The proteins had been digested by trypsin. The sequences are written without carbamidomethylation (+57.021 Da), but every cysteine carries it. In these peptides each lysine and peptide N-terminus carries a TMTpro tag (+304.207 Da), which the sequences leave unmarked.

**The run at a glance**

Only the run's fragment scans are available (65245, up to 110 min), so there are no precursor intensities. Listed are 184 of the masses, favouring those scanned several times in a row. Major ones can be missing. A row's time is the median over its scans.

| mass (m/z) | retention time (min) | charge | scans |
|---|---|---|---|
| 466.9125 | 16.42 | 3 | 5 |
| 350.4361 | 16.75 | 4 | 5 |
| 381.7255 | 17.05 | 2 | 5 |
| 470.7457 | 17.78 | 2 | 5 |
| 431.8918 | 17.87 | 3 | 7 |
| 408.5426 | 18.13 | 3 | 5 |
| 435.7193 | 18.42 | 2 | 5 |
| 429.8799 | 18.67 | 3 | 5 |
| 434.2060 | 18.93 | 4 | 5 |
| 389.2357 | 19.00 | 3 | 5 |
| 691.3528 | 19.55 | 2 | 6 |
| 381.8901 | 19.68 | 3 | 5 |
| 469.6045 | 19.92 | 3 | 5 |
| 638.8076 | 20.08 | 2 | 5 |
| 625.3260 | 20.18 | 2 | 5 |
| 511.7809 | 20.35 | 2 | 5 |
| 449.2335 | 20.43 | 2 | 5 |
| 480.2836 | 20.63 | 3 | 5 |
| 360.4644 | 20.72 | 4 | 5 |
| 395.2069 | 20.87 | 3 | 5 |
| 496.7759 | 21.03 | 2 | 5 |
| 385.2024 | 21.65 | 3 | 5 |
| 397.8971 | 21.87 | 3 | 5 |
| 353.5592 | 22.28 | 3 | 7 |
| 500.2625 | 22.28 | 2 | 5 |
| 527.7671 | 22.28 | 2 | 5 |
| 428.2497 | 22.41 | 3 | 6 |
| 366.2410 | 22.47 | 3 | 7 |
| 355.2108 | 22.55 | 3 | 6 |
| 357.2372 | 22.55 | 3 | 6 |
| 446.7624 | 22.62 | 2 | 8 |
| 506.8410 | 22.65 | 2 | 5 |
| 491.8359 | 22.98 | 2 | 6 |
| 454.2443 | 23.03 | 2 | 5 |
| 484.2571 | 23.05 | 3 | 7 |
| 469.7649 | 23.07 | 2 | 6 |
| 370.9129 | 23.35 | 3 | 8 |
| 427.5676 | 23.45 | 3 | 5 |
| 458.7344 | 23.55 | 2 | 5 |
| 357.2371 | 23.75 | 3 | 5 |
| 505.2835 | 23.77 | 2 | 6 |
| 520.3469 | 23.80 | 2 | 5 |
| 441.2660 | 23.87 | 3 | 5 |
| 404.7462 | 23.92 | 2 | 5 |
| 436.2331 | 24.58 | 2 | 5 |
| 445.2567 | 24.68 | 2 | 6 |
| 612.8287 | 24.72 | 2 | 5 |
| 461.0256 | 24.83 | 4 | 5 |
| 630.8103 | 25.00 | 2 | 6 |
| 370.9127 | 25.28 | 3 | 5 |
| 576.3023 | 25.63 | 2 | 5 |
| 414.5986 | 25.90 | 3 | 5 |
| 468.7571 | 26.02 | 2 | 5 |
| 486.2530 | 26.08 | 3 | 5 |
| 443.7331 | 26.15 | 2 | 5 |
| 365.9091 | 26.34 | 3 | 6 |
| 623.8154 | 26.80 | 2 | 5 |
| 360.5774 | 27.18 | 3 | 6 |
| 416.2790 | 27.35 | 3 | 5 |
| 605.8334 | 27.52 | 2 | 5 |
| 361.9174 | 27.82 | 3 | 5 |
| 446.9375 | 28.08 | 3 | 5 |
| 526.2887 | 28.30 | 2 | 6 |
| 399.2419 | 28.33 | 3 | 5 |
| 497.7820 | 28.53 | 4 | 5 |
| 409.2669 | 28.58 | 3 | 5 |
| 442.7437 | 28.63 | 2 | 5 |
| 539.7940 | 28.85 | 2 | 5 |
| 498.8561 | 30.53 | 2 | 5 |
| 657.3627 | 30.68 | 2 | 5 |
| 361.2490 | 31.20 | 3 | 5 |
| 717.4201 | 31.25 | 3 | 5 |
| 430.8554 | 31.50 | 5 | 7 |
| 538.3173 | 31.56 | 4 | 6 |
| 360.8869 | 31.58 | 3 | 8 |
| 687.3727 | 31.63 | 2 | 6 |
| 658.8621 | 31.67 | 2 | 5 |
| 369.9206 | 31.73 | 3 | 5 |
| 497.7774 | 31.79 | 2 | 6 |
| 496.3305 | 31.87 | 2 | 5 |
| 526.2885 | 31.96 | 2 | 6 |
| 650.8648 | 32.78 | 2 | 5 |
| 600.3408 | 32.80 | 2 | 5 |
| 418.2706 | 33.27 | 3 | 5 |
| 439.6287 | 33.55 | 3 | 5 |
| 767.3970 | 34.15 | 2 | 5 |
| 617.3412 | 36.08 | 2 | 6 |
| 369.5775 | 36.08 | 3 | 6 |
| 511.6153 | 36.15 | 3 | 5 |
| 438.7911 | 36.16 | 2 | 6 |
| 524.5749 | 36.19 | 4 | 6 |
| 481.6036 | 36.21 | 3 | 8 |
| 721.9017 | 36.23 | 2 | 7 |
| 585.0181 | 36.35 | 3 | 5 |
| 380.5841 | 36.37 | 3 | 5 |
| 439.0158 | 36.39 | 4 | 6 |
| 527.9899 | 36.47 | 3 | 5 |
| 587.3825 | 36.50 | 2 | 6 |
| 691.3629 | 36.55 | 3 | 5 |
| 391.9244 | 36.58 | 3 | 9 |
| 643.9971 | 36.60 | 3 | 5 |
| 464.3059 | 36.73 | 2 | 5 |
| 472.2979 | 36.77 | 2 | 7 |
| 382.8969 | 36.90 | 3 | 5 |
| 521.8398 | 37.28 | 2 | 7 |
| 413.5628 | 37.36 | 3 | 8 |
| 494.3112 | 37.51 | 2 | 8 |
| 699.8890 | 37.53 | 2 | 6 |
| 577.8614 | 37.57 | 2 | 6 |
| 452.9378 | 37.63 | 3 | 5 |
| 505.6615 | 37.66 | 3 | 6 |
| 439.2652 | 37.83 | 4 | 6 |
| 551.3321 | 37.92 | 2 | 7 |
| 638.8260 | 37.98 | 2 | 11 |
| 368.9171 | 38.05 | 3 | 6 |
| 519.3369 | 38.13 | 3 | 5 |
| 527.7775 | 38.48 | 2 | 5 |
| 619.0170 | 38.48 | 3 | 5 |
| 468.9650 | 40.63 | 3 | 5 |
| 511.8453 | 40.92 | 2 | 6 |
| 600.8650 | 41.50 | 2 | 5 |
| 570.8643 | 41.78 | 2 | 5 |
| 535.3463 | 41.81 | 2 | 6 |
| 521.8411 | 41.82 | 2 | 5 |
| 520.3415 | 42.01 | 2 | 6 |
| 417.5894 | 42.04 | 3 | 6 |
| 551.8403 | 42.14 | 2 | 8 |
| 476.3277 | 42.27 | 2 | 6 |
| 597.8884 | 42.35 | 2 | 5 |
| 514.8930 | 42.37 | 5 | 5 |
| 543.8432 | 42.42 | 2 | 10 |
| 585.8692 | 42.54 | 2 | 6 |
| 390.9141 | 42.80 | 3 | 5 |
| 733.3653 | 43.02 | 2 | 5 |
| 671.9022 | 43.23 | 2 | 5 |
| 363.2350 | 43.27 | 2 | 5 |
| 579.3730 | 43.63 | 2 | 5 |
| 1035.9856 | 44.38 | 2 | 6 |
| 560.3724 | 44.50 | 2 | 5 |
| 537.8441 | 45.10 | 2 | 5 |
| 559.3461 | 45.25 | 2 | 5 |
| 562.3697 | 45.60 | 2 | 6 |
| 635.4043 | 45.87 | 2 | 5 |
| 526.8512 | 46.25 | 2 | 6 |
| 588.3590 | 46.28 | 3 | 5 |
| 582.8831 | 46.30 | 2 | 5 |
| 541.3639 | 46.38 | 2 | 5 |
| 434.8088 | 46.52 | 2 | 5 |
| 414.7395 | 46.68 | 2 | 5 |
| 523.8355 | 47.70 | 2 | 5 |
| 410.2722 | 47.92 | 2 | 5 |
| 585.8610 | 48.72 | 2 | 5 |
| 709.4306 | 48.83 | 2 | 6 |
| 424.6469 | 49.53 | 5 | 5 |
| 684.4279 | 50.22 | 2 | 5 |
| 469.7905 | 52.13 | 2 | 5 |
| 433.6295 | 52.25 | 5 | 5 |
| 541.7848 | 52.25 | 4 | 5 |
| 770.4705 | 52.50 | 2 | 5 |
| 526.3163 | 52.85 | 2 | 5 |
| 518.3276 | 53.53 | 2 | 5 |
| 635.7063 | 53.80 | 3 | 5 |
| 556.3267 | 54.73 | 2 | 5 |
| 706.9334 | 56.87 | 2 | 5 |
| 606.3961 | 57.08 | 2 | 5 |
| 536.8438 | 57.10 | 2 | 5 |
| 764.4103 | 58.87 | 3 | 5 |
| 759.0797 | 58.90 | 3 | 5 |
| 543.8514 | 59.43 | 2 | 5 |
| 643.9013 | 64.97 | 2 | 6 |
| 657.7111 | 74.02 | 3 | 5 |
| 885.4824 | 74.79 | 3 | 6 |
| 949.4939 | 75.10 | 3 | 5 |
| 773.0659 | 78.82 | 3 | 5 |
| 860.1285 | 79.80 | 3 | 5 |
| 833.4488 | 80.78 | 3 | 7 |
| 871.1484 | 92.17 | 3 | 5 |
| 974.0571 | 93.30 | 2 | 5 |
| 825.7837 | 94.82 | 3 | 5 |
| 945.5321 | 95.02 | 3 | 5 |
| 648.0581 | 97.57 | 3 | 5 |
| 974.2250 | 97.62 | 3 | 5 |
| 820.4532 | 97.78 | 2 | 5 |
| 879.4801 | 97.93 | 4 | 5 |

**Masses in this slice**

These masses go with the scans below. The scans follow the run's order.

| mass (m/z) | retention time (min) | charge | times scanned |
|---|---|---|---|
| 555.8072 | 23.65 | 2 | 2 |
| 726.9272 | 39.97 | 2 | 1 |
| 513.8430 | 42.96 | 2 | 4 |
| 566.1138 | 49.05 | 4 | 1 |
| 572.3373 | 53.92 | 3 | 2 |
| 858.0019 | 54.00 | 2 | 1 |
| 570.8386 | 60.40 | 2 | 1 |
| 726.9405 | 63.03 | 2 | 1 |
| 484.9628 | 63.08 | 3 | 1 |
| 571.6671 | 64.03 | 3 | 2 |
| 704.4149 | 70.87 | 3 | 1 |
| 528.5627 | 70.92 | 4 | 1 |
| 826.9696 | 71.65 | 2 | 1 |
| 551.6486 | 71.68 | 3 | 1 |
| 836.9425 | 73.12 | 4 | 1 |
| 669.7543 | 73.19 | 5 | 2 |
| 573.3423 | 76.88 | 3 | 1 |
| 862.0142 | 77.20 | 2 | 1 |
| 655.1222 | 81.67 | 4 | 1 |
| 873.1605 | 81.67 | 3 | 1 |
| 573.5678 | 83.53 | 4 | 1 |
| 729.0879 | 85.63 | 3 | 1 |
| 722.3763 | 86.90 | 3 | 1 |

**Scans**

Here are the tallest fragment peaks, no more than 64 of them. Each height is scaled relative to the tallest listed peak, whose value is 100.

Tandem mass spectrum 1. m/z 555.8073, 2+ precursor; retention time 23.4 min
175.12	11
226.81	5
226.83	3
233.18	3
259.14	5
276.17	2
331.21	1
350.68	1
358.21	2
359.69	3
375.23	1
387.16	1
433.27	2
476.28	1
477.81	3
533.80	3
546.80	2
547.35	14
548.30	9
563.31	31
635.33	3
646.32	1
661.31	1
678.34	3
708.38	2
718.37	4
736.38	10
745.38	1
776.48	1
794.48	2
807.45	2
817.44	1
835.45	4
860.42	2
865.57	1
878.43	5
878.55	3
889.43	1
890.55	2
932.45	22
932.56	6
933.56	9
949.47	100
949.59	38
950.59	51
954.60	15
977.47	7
Peak labels: 175.12 = y1, 276.17 = y2, 375.23 = y3, 476.28 = y4, 563.31 = y5, 678.34 = y6, 433.27 = b1, 548.30 = b2, 635.33 = b3, 736.38 = b4, 835.45 = b5, 259.14 = y2-NH3, 358.21 = y3-NH3, 661.31 = y6-NH3, 718.37 = b4-H2O, 817.44 = b5-H2O, 708.38 = a4, 807.45 = a5, 546.80 = precursor-H2O++
Possible sequences:
- QDSTVTR: 99%

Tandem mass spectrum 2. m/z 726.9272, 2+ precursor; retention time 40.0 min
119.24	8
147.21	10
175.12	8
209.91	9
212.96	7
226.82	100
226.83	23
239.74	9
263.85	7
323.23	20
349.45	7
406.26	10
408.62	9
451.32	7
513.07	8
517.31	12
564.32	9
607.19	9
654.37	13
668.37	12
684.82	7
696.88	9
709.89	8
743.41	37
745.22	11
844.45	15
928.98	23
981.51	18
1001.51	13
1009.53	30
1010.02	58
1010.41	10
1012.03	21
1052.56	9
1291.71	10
Peak labels: -
Possible sequences: no peptide assigned

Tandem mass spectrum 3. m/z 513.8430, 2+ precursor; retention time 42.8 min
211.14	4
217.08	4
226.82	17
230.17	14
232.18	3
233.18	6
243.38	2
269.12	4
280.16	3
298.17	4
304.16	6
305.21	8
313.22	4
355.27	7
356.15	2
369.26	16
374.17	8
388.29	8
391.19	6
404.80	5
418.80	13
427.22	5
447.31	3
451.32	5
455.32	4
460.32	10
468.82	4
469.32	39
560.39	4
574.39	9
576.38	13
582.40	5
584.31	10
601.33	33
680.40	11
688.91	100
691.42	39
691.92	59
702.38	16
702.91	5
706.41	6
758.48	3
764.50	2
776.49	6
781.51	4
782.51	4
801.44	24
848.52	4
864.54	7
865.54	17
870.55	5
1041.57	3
Peak labels: -
Possible sequences: no peptide assigned

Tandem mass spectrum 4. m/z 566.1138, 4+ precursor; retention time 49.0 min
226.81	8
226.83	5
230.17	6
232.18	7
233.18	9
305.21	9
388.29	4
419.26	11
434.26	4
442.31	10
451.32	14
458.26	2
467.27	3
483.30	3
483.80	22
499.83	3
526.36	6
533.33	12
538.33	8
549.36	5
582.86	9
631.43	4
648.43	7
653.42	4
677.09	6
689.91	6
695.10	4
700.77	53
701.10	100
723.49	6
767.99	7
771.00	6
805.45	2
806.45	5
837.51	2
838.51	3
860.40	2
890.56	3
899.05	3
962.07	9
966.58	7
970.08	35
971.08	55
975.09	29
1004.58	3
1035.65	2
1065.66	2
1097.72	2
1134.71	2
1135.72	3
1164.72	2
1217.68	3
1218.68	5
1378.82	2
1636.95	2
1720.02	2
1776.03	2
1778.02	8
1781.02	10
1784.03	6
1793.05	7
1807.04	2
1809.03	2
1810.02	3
Peak labels: 451.32 = y1, 442.31 = y2++, 499.83 = y3++, 1097.72 = y4, 549.36 = y4++, 648.43 = y6++, 419.26 = b1, 966.58 = b3, 483.80 = b3++, 1065.66 = b4, 533.33 = b4++, 1164.72 = b5, 582.86 = b5++, 1378.82 = b7, 689.91 = b7++, 305.21 = whole tag
Possible sequences:
- NKDVVVDKK: 99%

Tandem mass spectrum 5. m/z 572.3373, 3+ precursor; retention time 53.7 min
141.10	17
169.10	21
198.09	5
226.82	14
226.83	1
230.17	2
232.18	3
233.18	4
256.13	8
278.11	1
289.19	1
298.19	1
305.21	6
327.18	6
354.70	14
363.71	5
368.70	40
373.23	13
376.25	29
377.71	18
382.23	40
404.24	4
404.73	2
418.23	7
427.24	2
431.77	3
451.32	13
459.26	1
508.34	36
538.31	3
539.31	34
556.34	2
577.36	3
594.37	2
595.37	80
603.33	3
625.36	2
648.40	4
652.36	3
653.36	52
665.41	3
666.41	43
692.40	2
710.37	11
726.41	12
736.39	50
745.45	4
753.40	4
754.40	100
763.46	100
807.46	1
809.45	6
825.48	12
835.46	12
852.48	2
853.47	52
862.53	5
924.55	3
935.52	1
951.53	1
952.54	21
Peak labels: 451.32 = y1, 508.34 = y2, 595.37 = y3, 298.19 = y3++, 666.41 = y4, 763.46 = y5, 382.23 = y5++, 862.53 = y6, 431.77 = y6++, 376.25 = b1, 539.31 = b2, 653.36 = b3, 754.40 = b4, 853.47 = b5, 952.54 = b6, 577.36 = y3-H2O, 289.19 = y3-H2O++, 648.40 = y4-H2O, 745.45 = y5-H2O, 373.23 = y5-H2O++, 736.39 = b4-H2O, 835.46 = b5-H2O, 935.52 = b6-NH3, 625.36 = a3, 726.41 = a4, 825.48 = a5, 924.55 = a6, 141.10 = internal PA-CO, 169.10 = internal PA, 256.13 = internal PAS, 278.11 = internal YN, 305.21 = whole tag
Possible sequences:
- AYNTVVPASGK: 99%

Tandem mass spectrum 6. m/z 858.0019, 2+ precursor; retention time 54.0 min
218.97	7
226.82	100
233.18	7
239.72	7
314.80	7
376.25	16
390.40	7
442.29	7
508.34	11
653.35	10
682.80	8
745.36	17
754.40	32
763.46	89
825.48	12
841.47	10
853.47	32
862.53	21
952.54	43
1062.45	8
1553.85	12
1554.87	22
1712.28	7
The same neutral mass as scan 5, in a different charge state and at about the same time. Recurring here: that scan's b1, b3, b4, b5, b6, y2, y5 and y6.
Peak labels: 508.34 = y2, 763.46 = y5, 862.53 = y6, 376.25 = b1, 653.35 = b3, 754.40 = b4, 853.47 = b5, 952.54 = b6, 825.48 = a5
Possible sequences:
- AYNTVVPASGK: 99%

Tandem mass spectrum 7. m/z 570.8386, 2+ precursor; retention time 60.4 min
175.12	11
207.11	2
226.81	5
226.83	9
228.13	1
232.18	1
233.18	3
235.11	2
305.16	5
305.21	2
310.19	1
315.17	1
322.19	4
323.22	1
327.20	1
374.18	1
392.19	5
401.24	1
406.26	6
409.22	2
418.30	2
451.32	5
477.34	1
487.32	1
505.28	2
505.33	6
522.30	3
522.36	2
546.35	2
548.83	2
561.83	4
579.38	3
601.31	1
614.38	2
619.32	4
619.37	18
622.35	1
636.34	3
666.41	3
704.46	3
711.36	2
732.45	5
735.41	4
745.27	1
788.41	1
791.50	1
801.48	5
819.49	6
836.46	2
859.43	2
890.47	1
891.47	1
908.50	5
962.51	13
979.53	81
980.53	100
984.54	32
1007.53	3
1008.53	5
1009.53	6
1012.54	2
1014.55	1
Peak labels: 175.12 = y1, 322.19 = y2, 409.22 = y3, 522.30 = y4, 636.34 = y5, 735.41 = y6, 406.26 = b1, 505.33 = b2, 619.37 = b3, 732.45 = b4, 819.49 = b5, 305.16 = y2-NH3, 392.19 = y3-NH3, 505.28 = y4-NH3, 619.32 = y5-NH3, 487.32 = b2-H2O, 801.48 = b5-H2O, 477.34 = a2, 704.46 = a4, 791.50 = a5, 561.83 = precursor-H2O++, 315.17 = internal NLS, 327.20 = internal VNL, 305.21 = whole tag
Possible sequences:
- TVNLSFR: 99%

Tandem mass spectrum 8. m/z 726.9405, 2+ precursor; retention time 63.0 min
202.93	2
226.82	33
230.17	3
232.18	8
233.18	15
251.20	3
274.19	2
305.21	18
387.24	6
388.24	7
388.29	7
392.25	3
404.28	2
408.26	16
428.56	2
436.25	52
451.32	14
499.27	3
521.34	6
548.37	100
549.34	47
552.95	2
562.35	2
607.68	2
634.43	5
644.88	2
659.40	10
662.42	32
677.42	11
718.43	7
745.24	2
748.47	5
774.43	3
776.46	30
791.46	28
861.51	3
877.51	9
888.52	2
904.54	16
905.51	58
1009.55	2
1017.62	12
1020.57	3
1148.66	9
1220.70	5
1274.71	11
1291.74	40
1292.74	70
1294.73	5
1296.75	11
Peak labels: 451.32 = y1, 548.37 = y2, 677.42 = y3, 791.46 = y4, 904.54 = y5, 1017.62 = y6, 436.25 = b1, 549.34 = b2, 662.42 = b3, 776.46 = b4, 905.51 = b5, 659.40 = y3-H2O, 774.43 = y4-NH3, 408.26 = a1, 521.34 = a2, 634.43 = a3, 748.47 = a4, 877.51 = a5, 718.43 = precursor-NH3++, 305.21 = whole tag
Possible sequences:
- MLINEPK: 99%

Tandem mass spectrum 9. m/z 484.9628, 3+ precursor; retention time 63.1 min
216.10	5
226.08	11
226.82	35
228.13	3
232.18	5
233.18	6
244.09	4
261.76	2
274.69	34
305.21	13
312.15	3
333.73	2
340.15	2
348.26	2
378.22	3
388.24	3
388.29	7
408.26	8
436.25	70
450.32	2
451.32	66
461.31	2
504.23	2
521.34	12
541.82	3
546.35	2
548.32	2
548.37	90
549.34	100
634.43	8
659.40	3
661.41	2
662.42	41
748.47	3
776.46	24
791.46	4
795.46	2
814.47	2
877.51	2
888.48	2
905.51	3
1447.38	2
Same neutral mass as scan 8, at another charge and at about the same time. Recurring here: scan 8's b1, b2, b3, b4, b5, y1, y2 and y4.
Peak labels: 451.32 = y1, 548.37 = y2, 274.69 = y2++, 791.46 = y4, 436.25 = b1, 549.34 = b2, 662.42 = b3, 776.46 = b4, 905.51 = b5, 659.40 = y3-H2O, 888.48 = b5-NH3, 408.26 = a1, 521.34 = a2, 634.43 = a3, 748.47 = a4, 877.51 = a5, 216.10 = internal NE-CO, 226.08 = internal NE-H2O, 228.13 = internal IN, 244.09 = internal NE, 305.21 = whole tag
Possible sequences:
- MLINEPK: 98%

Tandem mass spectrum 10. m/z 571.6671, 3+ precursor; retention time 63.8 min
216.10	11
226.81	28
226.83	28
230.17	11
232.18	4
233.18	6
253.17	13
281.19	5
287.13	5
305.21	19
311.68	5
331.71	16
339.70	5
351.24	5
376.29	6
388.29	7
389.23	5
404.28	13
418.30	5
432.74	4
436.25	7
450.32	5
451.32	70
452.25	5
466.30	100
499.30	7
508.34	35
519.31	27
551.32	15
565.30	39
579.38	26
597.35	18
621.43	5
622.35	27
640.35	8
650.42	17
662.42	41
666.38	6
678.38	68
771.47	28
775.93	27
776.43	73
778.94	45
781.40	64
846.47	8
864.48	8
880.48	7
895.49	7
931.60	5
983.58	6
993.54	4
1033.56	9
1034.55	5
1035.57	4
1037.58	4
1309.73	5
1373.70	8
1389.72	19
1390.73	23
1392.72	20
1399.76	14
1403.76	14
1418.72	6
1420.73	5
Peak labels: 451.32 = y1, 579.38 = y2, 650.42 = y3, 436.25 = b1, 565.30 = b2, 678.38 = b3, 864.48 = b5, 846.47 = b5-H2O, 287.13 = internal SQA, 305.21 = whole tag
Possible sequences:
- MELVSQAAQK: 99%

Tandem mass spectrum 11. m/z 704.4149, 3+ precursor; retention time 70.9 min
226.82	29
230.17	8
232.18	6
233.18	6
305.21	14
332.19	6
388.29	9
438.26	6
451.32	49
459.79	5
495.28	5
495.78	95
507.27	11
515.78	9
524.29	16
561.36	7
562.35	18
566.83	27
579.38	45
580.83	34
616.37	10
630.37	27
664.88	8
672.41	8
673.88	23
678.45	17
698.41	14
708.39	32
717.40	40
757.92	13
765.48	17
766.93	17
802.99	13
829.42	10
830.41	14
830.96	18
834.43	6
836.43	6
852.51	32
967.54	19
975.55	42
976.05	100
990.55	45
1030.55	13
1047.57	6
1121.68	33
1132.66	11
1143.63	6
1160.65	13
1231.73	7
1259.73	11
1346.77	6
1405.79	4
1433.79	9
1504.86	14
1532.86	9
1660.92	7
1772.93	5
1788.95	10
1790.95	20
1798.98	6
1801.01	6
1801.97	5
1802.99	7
Peak labels: 451.32 = y1, 579.38 = y2, 678.45 = y3, 765.48 = y4, 852.51 = y5, 1121.68 = y8, 802.99 = y12++, 507.27 = b2, 332.19 = b3++, 438.26 = b5++, 990.55 = b6, 495.78 = b6++, 1047.57 = b7, 524.29 = b7++, 1160.65 = b8, 580.83 = b8++, 1259.73 = b9, 630.37 = b9++, 1346.77 = b10, 673.88 = b10++, 1433.79 = b11, 717.40 = b11++, 1532.86 = b12, 766.93 = b12++, 1660.92 = b13, 830.96 = b13++, 561.36 = y2-H2O, 562.35 = y2-NH3, 1030.55 = b7-NH3, 515.78 = b7-NH3++, 1143.63 = b8-NH3, 664.88 = b10-H2O++, 708.39 = b11-H2O++, 757.92 = b12-H2O++, 1132.66 = a8, 1231.73 = a9, 1405.79 = a11, 1504.86 = a12, 698.41 = precursor-H2O+++, 305.21 = whole tag
Possible sequences:
- SDRVLDGIVSSVQK: 99%

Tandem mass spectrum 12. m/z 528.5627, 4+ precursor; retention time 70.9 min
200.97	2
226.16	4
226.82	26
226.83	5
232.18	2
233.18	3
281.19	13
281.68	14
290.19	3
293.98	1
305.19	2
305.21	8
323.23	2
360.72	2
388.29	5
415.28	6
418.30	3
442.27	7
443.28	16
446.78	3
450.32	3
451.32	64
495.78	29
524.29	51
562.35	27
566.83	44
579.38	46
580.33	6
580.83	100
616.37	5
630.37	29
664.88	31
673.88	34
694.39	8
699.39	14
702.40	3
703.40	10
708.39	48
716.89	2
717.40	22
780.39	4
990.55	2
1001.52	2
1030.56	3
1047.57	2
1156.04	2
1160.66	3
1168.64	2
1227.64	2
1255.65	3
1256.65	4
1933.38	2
The same neutral mass as scan 11, at another charge and at about the same time. Recurring here: scan 11's b7++, b8, b8++, b9++, b10++, b11++, y1 and y2.
Peak labels: 451.32 = y1, 226.16 = y1++, 579.38 = y2, 290.19 = y2++, 990.55 = b6, 495.78 = b6++, 1047.57 = b7, 524.29 = b7++, 1160.66 = b8, 580.83 = b8++, 630.37 = b9++, 673.88 = b10++, 717.40 = b11++, 562.35 = y2-NH3, 281.68 = y2-NH3++, 664.88 = b10-H2O++, 708.39 = b11-H2O++, 305.21 = whole tag
Possible sequences:
- SDRVLDGIVSSVQK: 99%

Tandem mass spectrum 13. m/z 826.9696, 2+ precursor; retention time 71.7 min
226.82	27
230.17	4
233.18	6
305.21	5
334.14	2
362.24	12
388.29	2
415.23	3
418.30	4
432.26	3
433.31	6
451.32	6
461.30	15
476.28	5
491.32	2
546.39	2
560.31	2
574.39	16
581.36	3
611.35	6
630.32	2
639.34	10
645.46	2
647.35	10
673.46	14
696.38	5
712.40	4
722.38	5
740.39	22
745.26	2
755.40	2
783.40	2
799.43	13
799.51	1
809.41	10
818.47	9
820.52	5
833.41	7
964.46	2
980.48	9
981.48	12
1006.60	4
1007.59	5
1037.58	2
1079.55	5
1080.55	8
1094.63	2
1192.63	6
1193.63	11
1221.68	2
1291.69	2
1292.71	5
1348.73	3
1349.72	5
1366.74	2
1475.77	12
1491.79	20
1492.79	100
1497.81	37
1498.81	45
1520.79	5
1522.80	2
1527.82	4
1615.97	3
Peak labels: 432.26 = y4, 560.31 = y5, 647.35 = y6, 833.41 = y8, 980.48 = y9, 1079.55 = y10, 1192.63 = y11, 362.24 = b1, 461.30 = b2, 574.39 = b3, 673.46 = b4, 820.52 = b5, 1006.60 = b7, 1221.68 = b9, 415.23 = y4-NH3, 630.32 = y6-NH3, 433.31 = a2, 546.39 = a3, 645.46 = a4, 334.14 = internal FGE, 305.21 = whole tag, 1007.59 = b7 isotope
Possible sequences:
- GVLVFGESQGSLR: 99%

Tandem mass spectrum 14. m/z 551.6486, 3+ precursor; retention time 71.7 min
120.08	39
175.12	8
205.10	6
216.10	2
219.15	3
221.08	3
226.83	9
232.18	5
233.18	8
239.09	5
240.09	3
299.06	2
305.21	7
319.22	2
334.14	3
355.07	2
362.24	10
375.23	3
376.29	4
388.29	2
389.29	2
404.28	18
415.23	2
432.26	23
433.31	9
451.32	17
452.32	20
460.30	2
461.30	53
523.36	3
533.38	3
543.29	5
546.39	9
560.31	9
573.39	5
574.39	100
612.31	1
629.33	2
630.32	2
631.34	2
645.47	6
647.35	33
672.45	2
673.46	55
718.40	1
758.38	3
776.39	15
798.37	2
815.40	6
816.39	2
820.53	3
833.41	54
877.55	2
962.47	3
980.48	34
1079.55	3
Same neutral mass as scan 13, in a different charge state and at about the same time. Recurring here: scan 13's b4, b5, y4, y5, y6, y8, y9 and y10.
Peak labels: 175.12 = y1, 375.23 = y3, 432.26 = y4, 560.31 = y5, 647.35 = y6, 776.39 = y7, 833.41 = y8, 980.48 = y9, 1079.55 = y10, 362.24 = b1, 461.30 = b2, 574.39 = b3, 673.46 = b4, 820.53 = b5, 877.55 = b6, 415.23 = y4-NH3, 543.29 = y5-NH3, 629.33 = y6-H2O, 630.32 = y6-NH3, 758.38 = y7-H2O, 815.40 = y8-H2O, 816.39 = y8-NH3, 962.47 = y9-H2O, 433.31 = a2, 546.39 = a3, 645.47 = a4, 205.10 = internal FG, 216.10 = internal SQ, 334.14 = internal FGE, 120.08 = imm F, 305.21 = whole tag
Possible sequences:
- GVLVFGESQGSLR: 99%

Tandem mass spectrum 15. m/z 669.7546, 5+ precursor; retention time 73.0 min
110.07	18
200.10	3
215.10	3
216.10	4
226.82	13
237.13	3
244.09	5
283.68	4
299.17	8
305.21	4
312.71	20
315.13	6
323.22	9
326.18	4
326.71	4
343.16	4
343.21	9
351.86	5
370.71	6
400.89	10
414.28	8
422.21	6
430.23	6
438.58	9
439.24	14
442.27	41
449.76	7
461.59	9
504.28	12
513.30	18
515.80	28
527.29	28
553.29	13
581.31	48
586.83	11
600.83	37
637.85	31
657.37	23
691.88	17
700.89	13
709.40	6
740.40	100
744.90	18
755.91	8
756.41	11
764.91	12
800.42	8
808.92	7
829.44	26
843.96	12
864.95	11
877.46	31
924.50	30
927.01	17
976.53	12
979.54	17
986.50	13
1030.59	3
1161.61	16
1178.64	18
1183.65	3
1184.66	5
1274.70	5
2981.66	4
Peak labels: 343.21 = y3, 740.40 = y7, 370.71 = y7++, 877.46 = y8, 439.24 = y8++, 976.53 = y9, 326.18 = y9+++, 1161.61 = y11, 581.31 = y11++, 1274.70 = y12, 637.85 = y12++, 744.90 = y14++, 808.92 = y15++, 442.27 = b1, 326.71 = b3++, 527.29 = b6++, 351.86 = b6+++, 600.83 = b7++, 400.89 = b7+++, 657.37 = b8++, 438.58 = b8+++, 700.89 = b9++, 764.91 = b10++, 829.44 = b11++, 553.29 = b11+++, 864.95 = b12++, 986.50 = b14++, 430.23 = y8-H2O++, 800.42 = y15-NH3++, 449.76 = b5-H2O++, 691.88 = b9-H2O++, 755.91 = b10-H2O++, 414.28 = a1, 200.10 = internal AQ, 215.10 = internal DV, 216.10 = internal SQ, 237.13 = internal VH, 244.09 = internal QD, 299.17 = internal IGQ, 315.13 = internal AQD, 343.16 = internal QDV, 422.21 = internal GQVH, 110.07 = imm H, 305.21 = whole tag, 756.41 = b10-H2O++ isotope
Possible sequences:
- HPIYTHFLSQEAQDVIGQVHPQTAPAR: 99%

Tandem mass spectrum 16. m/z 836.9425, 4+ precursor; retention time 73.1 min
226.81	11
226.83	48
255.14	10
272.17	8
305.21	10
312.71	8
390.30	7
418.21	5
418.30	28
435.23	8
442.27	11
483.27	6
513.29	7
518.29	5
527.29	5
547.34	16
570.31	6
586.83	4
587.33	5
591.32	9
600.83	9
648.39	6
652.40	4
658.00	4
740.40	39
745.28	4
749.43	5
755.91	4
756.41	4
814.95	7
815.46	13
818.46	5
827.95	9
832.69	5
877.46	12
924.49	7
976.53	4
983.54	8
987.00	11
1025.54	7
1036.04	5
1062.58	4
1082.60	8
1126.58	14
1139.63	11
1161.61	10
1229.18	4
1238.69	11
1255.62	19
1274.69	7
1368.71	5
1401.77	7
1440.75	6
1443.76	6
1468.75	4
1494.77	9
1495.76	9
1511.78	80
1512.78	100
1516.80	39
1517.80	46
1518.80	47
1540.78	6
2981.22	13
The same neutral mass as scan 15, in a different charge state and at about the same time. Recurring here: scan 15's b1, b6++, b7++, y7, y8, y9, y11 and y12.
Peak labels: 740.40 = y7, 877.46 = y8, 976.53 = y9, 1161.61 = y11, 1274.69 = y12, 442.27 = b1, 652.40 = b3, 527.29 = b6++, 600.83 = b7++, 658.00 = b14+++, 1036.04 = b15++, 518.29 = b6-H2O++, 1511.78 = b10-NH3, 755.91 = b10-H2O++, 756.41 = b10-NH3++, 832.69 = precursor-NH3++++, 305.21 = whole tag, 1512.78 = b10-NH3 isotope
Possible sequences:
- HPIYTHFLSQEAQDVIGQVHPQTAPAR: 85%
- HPIYTHFLSQEAQDVIGQVHPQTAAPR: 5%
The order of two neighbouring residues is in doubt.

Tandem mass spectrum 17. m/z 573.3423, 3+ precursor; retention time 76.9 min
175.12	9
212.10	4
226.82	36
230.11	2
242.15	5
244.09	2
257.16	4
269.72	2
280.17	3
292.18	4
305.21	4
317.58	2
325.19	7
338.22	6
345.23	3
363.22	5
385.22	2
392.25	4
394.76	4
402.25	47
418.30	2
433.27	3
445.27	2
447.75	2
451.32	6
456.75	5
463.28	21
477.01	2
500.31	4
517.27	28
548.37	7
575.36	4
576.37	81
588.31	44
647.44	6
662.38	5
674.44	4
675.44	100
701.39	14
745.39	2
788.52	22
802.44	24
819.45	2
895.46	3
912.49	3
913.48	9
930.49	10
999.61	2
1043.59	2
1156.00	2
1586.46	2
Peak labels: 175.12 = y1, 345.23 = y3, 402.25 = y4, 517.27 = y5, 588.31 = y6, 701.39 = y7, 802.44 = y8, 930.49 = y9, 1043.59 = y10, 392.25 = b1, 463.28 = b2, 576.37 = b3, 675.44 = b4, 788.52 = b5, 257.16 = y2-NH3, 385.22 = y4-NH3, 912.49 = y9-H2O, 913.48 = y9-NH3, 456.75 = y9-H2O++, 445.27 = b2-H2O, 999.61 = b7-H2O, 548.37 = a3, 647.44 = a4, 212.10 = internal QT-H2O, 230.11 = internal QT, 242.15 = internal IQ, 244.09 = internal AN[Deamidated]G, 305.21 = whole tag
Possible sequences:
- SALVIQTLAN[Deamidated]GAVR: 99%

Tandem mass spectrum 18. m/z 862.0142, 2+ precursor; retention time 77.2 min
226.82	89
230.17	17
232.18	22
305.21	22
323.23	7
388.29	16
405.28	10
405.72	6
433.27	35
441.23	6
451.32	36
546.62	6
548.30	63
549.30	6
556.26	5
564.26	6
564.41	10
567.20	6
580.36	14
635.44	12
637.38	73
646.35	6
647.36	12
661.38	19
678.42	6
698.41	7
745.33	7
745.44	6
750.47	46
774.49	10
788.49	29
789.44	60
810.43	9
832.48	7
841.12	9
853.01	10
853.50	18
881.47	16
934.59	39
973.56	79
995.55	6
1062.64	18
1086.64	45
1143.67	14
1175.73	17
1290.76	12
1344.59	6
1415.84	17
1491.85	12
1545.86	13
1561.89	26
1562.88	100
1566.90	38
Peak labels: 580.36 = y2, 637.38 = y3, 750.47 = y4, 934.59 = y6, 1062.64 = y7, 1175.73 = y8, 1290.76 = y9, 433.27 = b1, 548.30 = b2, 661.38 = b3, 789.44 = b4, 973.56 = b6, 1086.64 = b7, 1143.67 = b8, 788.49 = b9++, 405.28 = a1, 853.01 = precursor-H2O++, 853.50 = precursor-NH3++, 305.21 = whole tag
Possible sequences:
- QDLQALLGKE: 99%

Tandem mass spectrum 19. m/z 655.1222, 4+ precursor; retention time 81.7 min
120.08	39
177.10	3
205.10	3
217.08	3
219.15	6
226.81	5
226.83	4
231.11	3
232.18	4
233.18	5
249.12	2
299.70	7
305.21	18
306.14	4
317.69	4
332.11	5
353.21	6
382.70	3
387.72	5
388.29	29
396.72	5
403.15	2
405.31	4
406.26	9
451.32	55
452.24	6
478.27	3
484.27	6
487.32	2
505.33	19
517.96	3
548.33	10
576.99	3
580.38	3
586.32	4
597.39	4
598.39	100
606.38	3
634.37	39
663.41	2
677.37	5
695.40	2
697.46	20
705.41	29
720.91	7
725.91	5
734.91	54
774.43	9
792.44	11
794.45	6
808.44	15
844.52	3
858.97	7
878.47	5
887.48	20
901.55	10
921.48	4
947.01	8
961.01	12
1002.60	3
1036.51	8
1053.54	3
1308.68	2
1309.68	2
Peak labels: 451.32 = y1, 598.39 = y2, 299.70 = y2++, 697.46 = y3, 844.52 = y4, 901.55 = y5, 1002.60 = y6, 406.26 = b1, 505.33 = b2, 634.37 = b3, 705.41 = b4, 792.44 = b5, 921.48 = b6, 1036.51 = b7, 734.91 = b8++, 808.44 = b9++, 858.97 = b10++, 887.48 = b11++, 961.01 = b12++, 580.38 = y2-H2O, 487.32 = b2-H2O, 774.43 = b5-H2O, 725.91 = b8-H2O++, 878.47 = b11-H2O++, 606.38 = a3, 177.10 = internal GF-CO, 205.10 = internal GF, 217.08 = internal SE, 231.11 = internal FT-H2O, 249.12 = internal FT, 306.14 = internal FTG, 332.11 = internal SED, 403.15 = internal ASED, 548.33 = internal DK, 695.40 = internal DKF, 120.08 = imm F, 305.21 = whole tag
Possible sequences:
- TVEASEDKFTGFVFK: 99%

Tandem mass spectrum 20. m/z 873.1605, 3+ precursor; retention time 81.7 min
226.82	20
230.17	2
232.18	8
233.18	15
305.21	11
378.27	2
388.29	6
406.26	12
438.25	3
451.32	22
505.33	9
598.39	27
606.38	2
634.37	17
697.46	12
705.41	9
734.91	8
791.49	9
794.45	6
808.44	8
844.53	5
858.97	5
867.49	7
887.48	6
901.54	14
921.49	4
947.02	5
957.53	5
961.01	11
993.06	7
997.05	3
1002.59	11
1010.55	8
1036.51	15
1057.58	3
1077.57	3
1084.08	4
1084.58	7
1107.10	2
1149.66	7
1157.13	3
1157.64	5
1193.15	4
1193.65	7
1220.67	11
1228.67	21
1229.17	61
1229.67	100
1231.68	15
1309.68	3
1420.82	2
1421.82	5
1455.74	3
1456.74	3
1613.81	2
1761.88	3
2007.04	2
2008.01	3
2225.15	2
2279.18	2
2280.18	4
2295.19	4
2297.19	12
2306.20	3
Same neutral mass as scan 19, at another charge and at about the same time. Shared peaks include that scan's b11++, b12++, y1, y2, y3, y4, y5 and y6.
Peak labels: 451.32 = y1, 598.39 = y2, 697.46 = y3, 844.53 = y4, 901.54 = y5, 1002.59 = y6, 1149.66 = y7, 791.49 = y8++, 406.26 = b1, 505.33 = b2, 634.37 = b3, 705.41 = b4, 921.49 = b6, 1036.51 = b7, 734.91 = b8++, 808.44 = b9++, 858.97 = b10++, 887.48 = b11++, 961.01 = b12++, 1010.55 = b13++, 1084.08 = b14++, 378.27 = a1, 606.38 = a3, 867.49 = precursor-NH3+++, 305.21 = whole tag, 1084.58 = b14++ isotope
Possible sequences:
- TVEASEDKFTGFVFK: 99%

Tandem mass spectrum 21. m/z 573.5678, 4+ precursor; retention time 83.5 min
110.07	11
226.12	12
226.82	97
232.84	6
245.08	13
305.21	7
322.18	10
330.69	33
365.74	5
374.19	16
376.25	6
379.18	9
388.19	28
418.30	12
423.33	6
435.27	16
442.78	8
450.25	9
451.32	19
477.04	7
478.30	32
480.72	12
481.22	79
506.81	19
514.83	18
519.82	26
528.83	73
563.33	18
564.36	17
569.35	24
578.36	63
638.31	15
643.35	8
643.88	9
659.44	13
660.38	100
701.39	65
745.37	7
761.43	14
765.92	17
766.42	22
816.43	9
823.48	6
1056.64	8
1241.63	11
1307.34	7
Peak labels: 322.18 = y2, 435.27 = y3, 563.33 = y4, 660.38 = y5, 330.69 = y5++, 761.43 = y6, 442.78 = b5++, 478.30 = b6++, 1056.64 = b7, 528.83 = b7++, 578.36 = b8++, 643.88 = b9++, 701.39 = b10++, 765.92 = b11++, 816.43 = b12++, 643.35 = y5-NH3, 519.82 = b7-H2O++, 569.35 = b8-H2O++, 226.12 = internal PQ, 245.08 = internal DE, 305.21 = whole tag, 766.42 = b11++ isotope
Possible sequences:
- RPVNIATVMDETPQLFR: 99%

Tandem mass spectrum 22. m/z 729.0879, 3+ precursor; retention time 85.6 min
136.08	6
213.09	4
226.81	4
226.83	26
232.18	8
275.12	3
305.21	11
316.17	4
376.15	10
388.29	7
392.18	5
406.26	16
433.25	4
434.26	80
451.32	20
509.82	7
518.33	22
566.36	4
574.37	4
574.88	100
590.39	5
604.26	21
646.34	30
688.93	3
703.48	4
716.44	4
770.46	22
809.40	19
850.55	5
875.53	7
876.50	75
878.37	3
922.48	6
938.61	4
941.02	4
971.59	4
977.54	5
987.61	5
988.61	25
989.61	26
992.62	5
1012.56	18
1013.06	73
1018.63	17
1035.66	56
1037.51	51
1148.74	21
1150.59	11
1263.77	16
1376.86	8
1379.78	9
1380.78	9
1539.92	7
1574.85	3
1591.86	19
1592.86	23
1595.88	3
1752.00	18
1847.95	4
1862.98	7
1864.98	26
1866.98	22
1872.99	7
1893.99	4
Peak labels: 451.32 = y1, 938.61 = y5, 1035.66 = y6, 518.33 = y6++, 1148.74 = y7, 574.88 = y7++, 1263.77 = y8, 1376.86 = y9, 688.93 = y9++, 1539.92 = y10, 770.46 = y10++, 1752.00 = y12, 876.50 = y12++, 434.26 = b1, 646.34 = b3, 809.40 = b4, 922.48 = b5, 1037.51 = b6, 1150.59 = b7, 590.39 = y2-NH3, 703.48 = y3-NH3, 850.55 = y4-NH3, 1018.63 = y6-NH3, 509.82 = y6-NH3++, 566.36 = y7-NH3++, 406.26 = a1, 213.09 = internal PD, 316.17 = internal PAF, 376.15 = internal PDY, 392.18 = internal DYL, 604.26 = internal PDYLD, 136.08 = imm Y, 305.21 = whole tag
Possible sequences:
- EPDYLDIPAFLRK: 99%

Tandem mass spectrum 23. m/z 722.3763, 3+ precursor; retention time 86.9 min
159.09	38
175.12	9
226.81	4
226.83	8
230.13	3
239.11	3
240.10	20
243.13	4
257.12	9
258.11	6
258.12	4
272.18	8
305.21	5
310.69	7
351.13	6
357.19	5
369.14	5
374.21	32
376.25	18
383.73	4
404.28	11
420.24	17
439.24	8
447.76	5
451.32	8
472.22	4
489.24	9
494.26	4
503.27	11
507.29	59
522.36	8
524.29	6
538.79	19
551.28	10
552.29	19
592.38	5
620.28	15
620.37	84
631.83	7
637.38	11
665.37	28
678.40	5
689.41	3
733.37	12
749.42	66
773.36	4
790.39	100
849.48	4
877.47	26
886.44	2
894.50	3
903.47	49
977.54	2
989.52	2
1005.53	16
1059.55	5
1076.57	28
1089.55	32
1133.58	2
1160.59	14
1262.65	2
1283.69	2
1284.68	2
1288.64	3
Peak labels: 175.12 = y1, 374.21 = y3, 489.24 = y4, 620.28 = y5, 733.37 = y6, 790.39 = y7, 903.47 = y8, 1089.55 = y9, 1160.59 = y10, 1288.64 = y11, 376.25 = b1, 507.29 = b2, 620.37 = b3, 749.42 = b4, 877.47 = b5, 1005.53 = b6, 1076.57 = b7, 1262.65 = b8, 357.19 = y3-NH3, 472.22 = y4-NH3, 773.36 = y7-NH3, 886.44 = y8-NH3, 1059.55 = b7-NH3, 592.38 = a3, 849.48 = a5, 977.54 = a6, 230.13 = internal AW-CO, 240.10 = internal EQ-H2O, 243.13 = internal LE, 257.12 = internal QQ, 258.11 = internal EQ, 258.12 = internal AW, 159.09 = imm W, 305.21 = whole tag
Possible sequences:
- AMLEQQAWIGLMDQAR: 99%

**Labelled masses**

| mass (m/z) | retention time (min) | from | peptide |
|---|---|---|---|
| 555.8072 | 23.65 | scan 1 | QDSTVTR |
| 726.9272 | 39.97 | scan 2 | unlabelled |
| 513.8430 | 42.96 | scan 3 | unlabelled |
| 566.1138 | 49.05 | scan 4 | NKDVVVDKK |
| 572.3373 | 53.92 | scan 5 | AYNTVVPASGK |
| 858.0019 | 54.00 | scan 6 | AYNTVVPASGK |
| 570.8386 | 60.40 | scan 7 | TVNLSFR |
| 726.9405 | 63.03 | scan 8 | MLINEPK |
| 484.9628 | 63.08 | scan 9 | MLINEPK |
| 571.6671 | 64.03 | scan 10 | MELVSQAAQK |
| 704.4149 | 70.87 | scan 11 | SDRVLDGIVSSVQK |
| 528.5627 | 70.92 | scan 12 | SDRVLDGIVSSVQK |
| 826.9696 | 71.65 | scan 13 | GVLVFGESQGSLR |
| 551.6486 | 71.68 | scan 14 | GVLVFGESQGSLR |
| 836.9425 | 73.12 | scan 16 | HPIYTHFLSQEAQDVIGQVHPQTAPAR |
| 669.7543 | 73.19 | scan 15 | HPIYTHFLSQEAQDVIGQVHPQTAPAR |
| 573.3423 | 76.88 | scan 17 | SALVIQTLAN[Deamidated]GAVR |
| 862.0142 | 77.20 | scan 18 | QDLQALLGKE |
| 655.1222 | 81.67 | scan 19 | TVEASEDKFTGFVFK |
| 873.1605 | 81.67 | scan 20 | TVEASEDKFTGFVFK |
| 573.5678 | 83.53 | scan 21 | RPVNIATVMDETPQLFR |
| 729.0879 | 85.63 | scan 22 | EPDYLDIPAFLRK |
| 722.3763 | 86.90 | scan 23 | AMLEQQAWIGLMDQAR |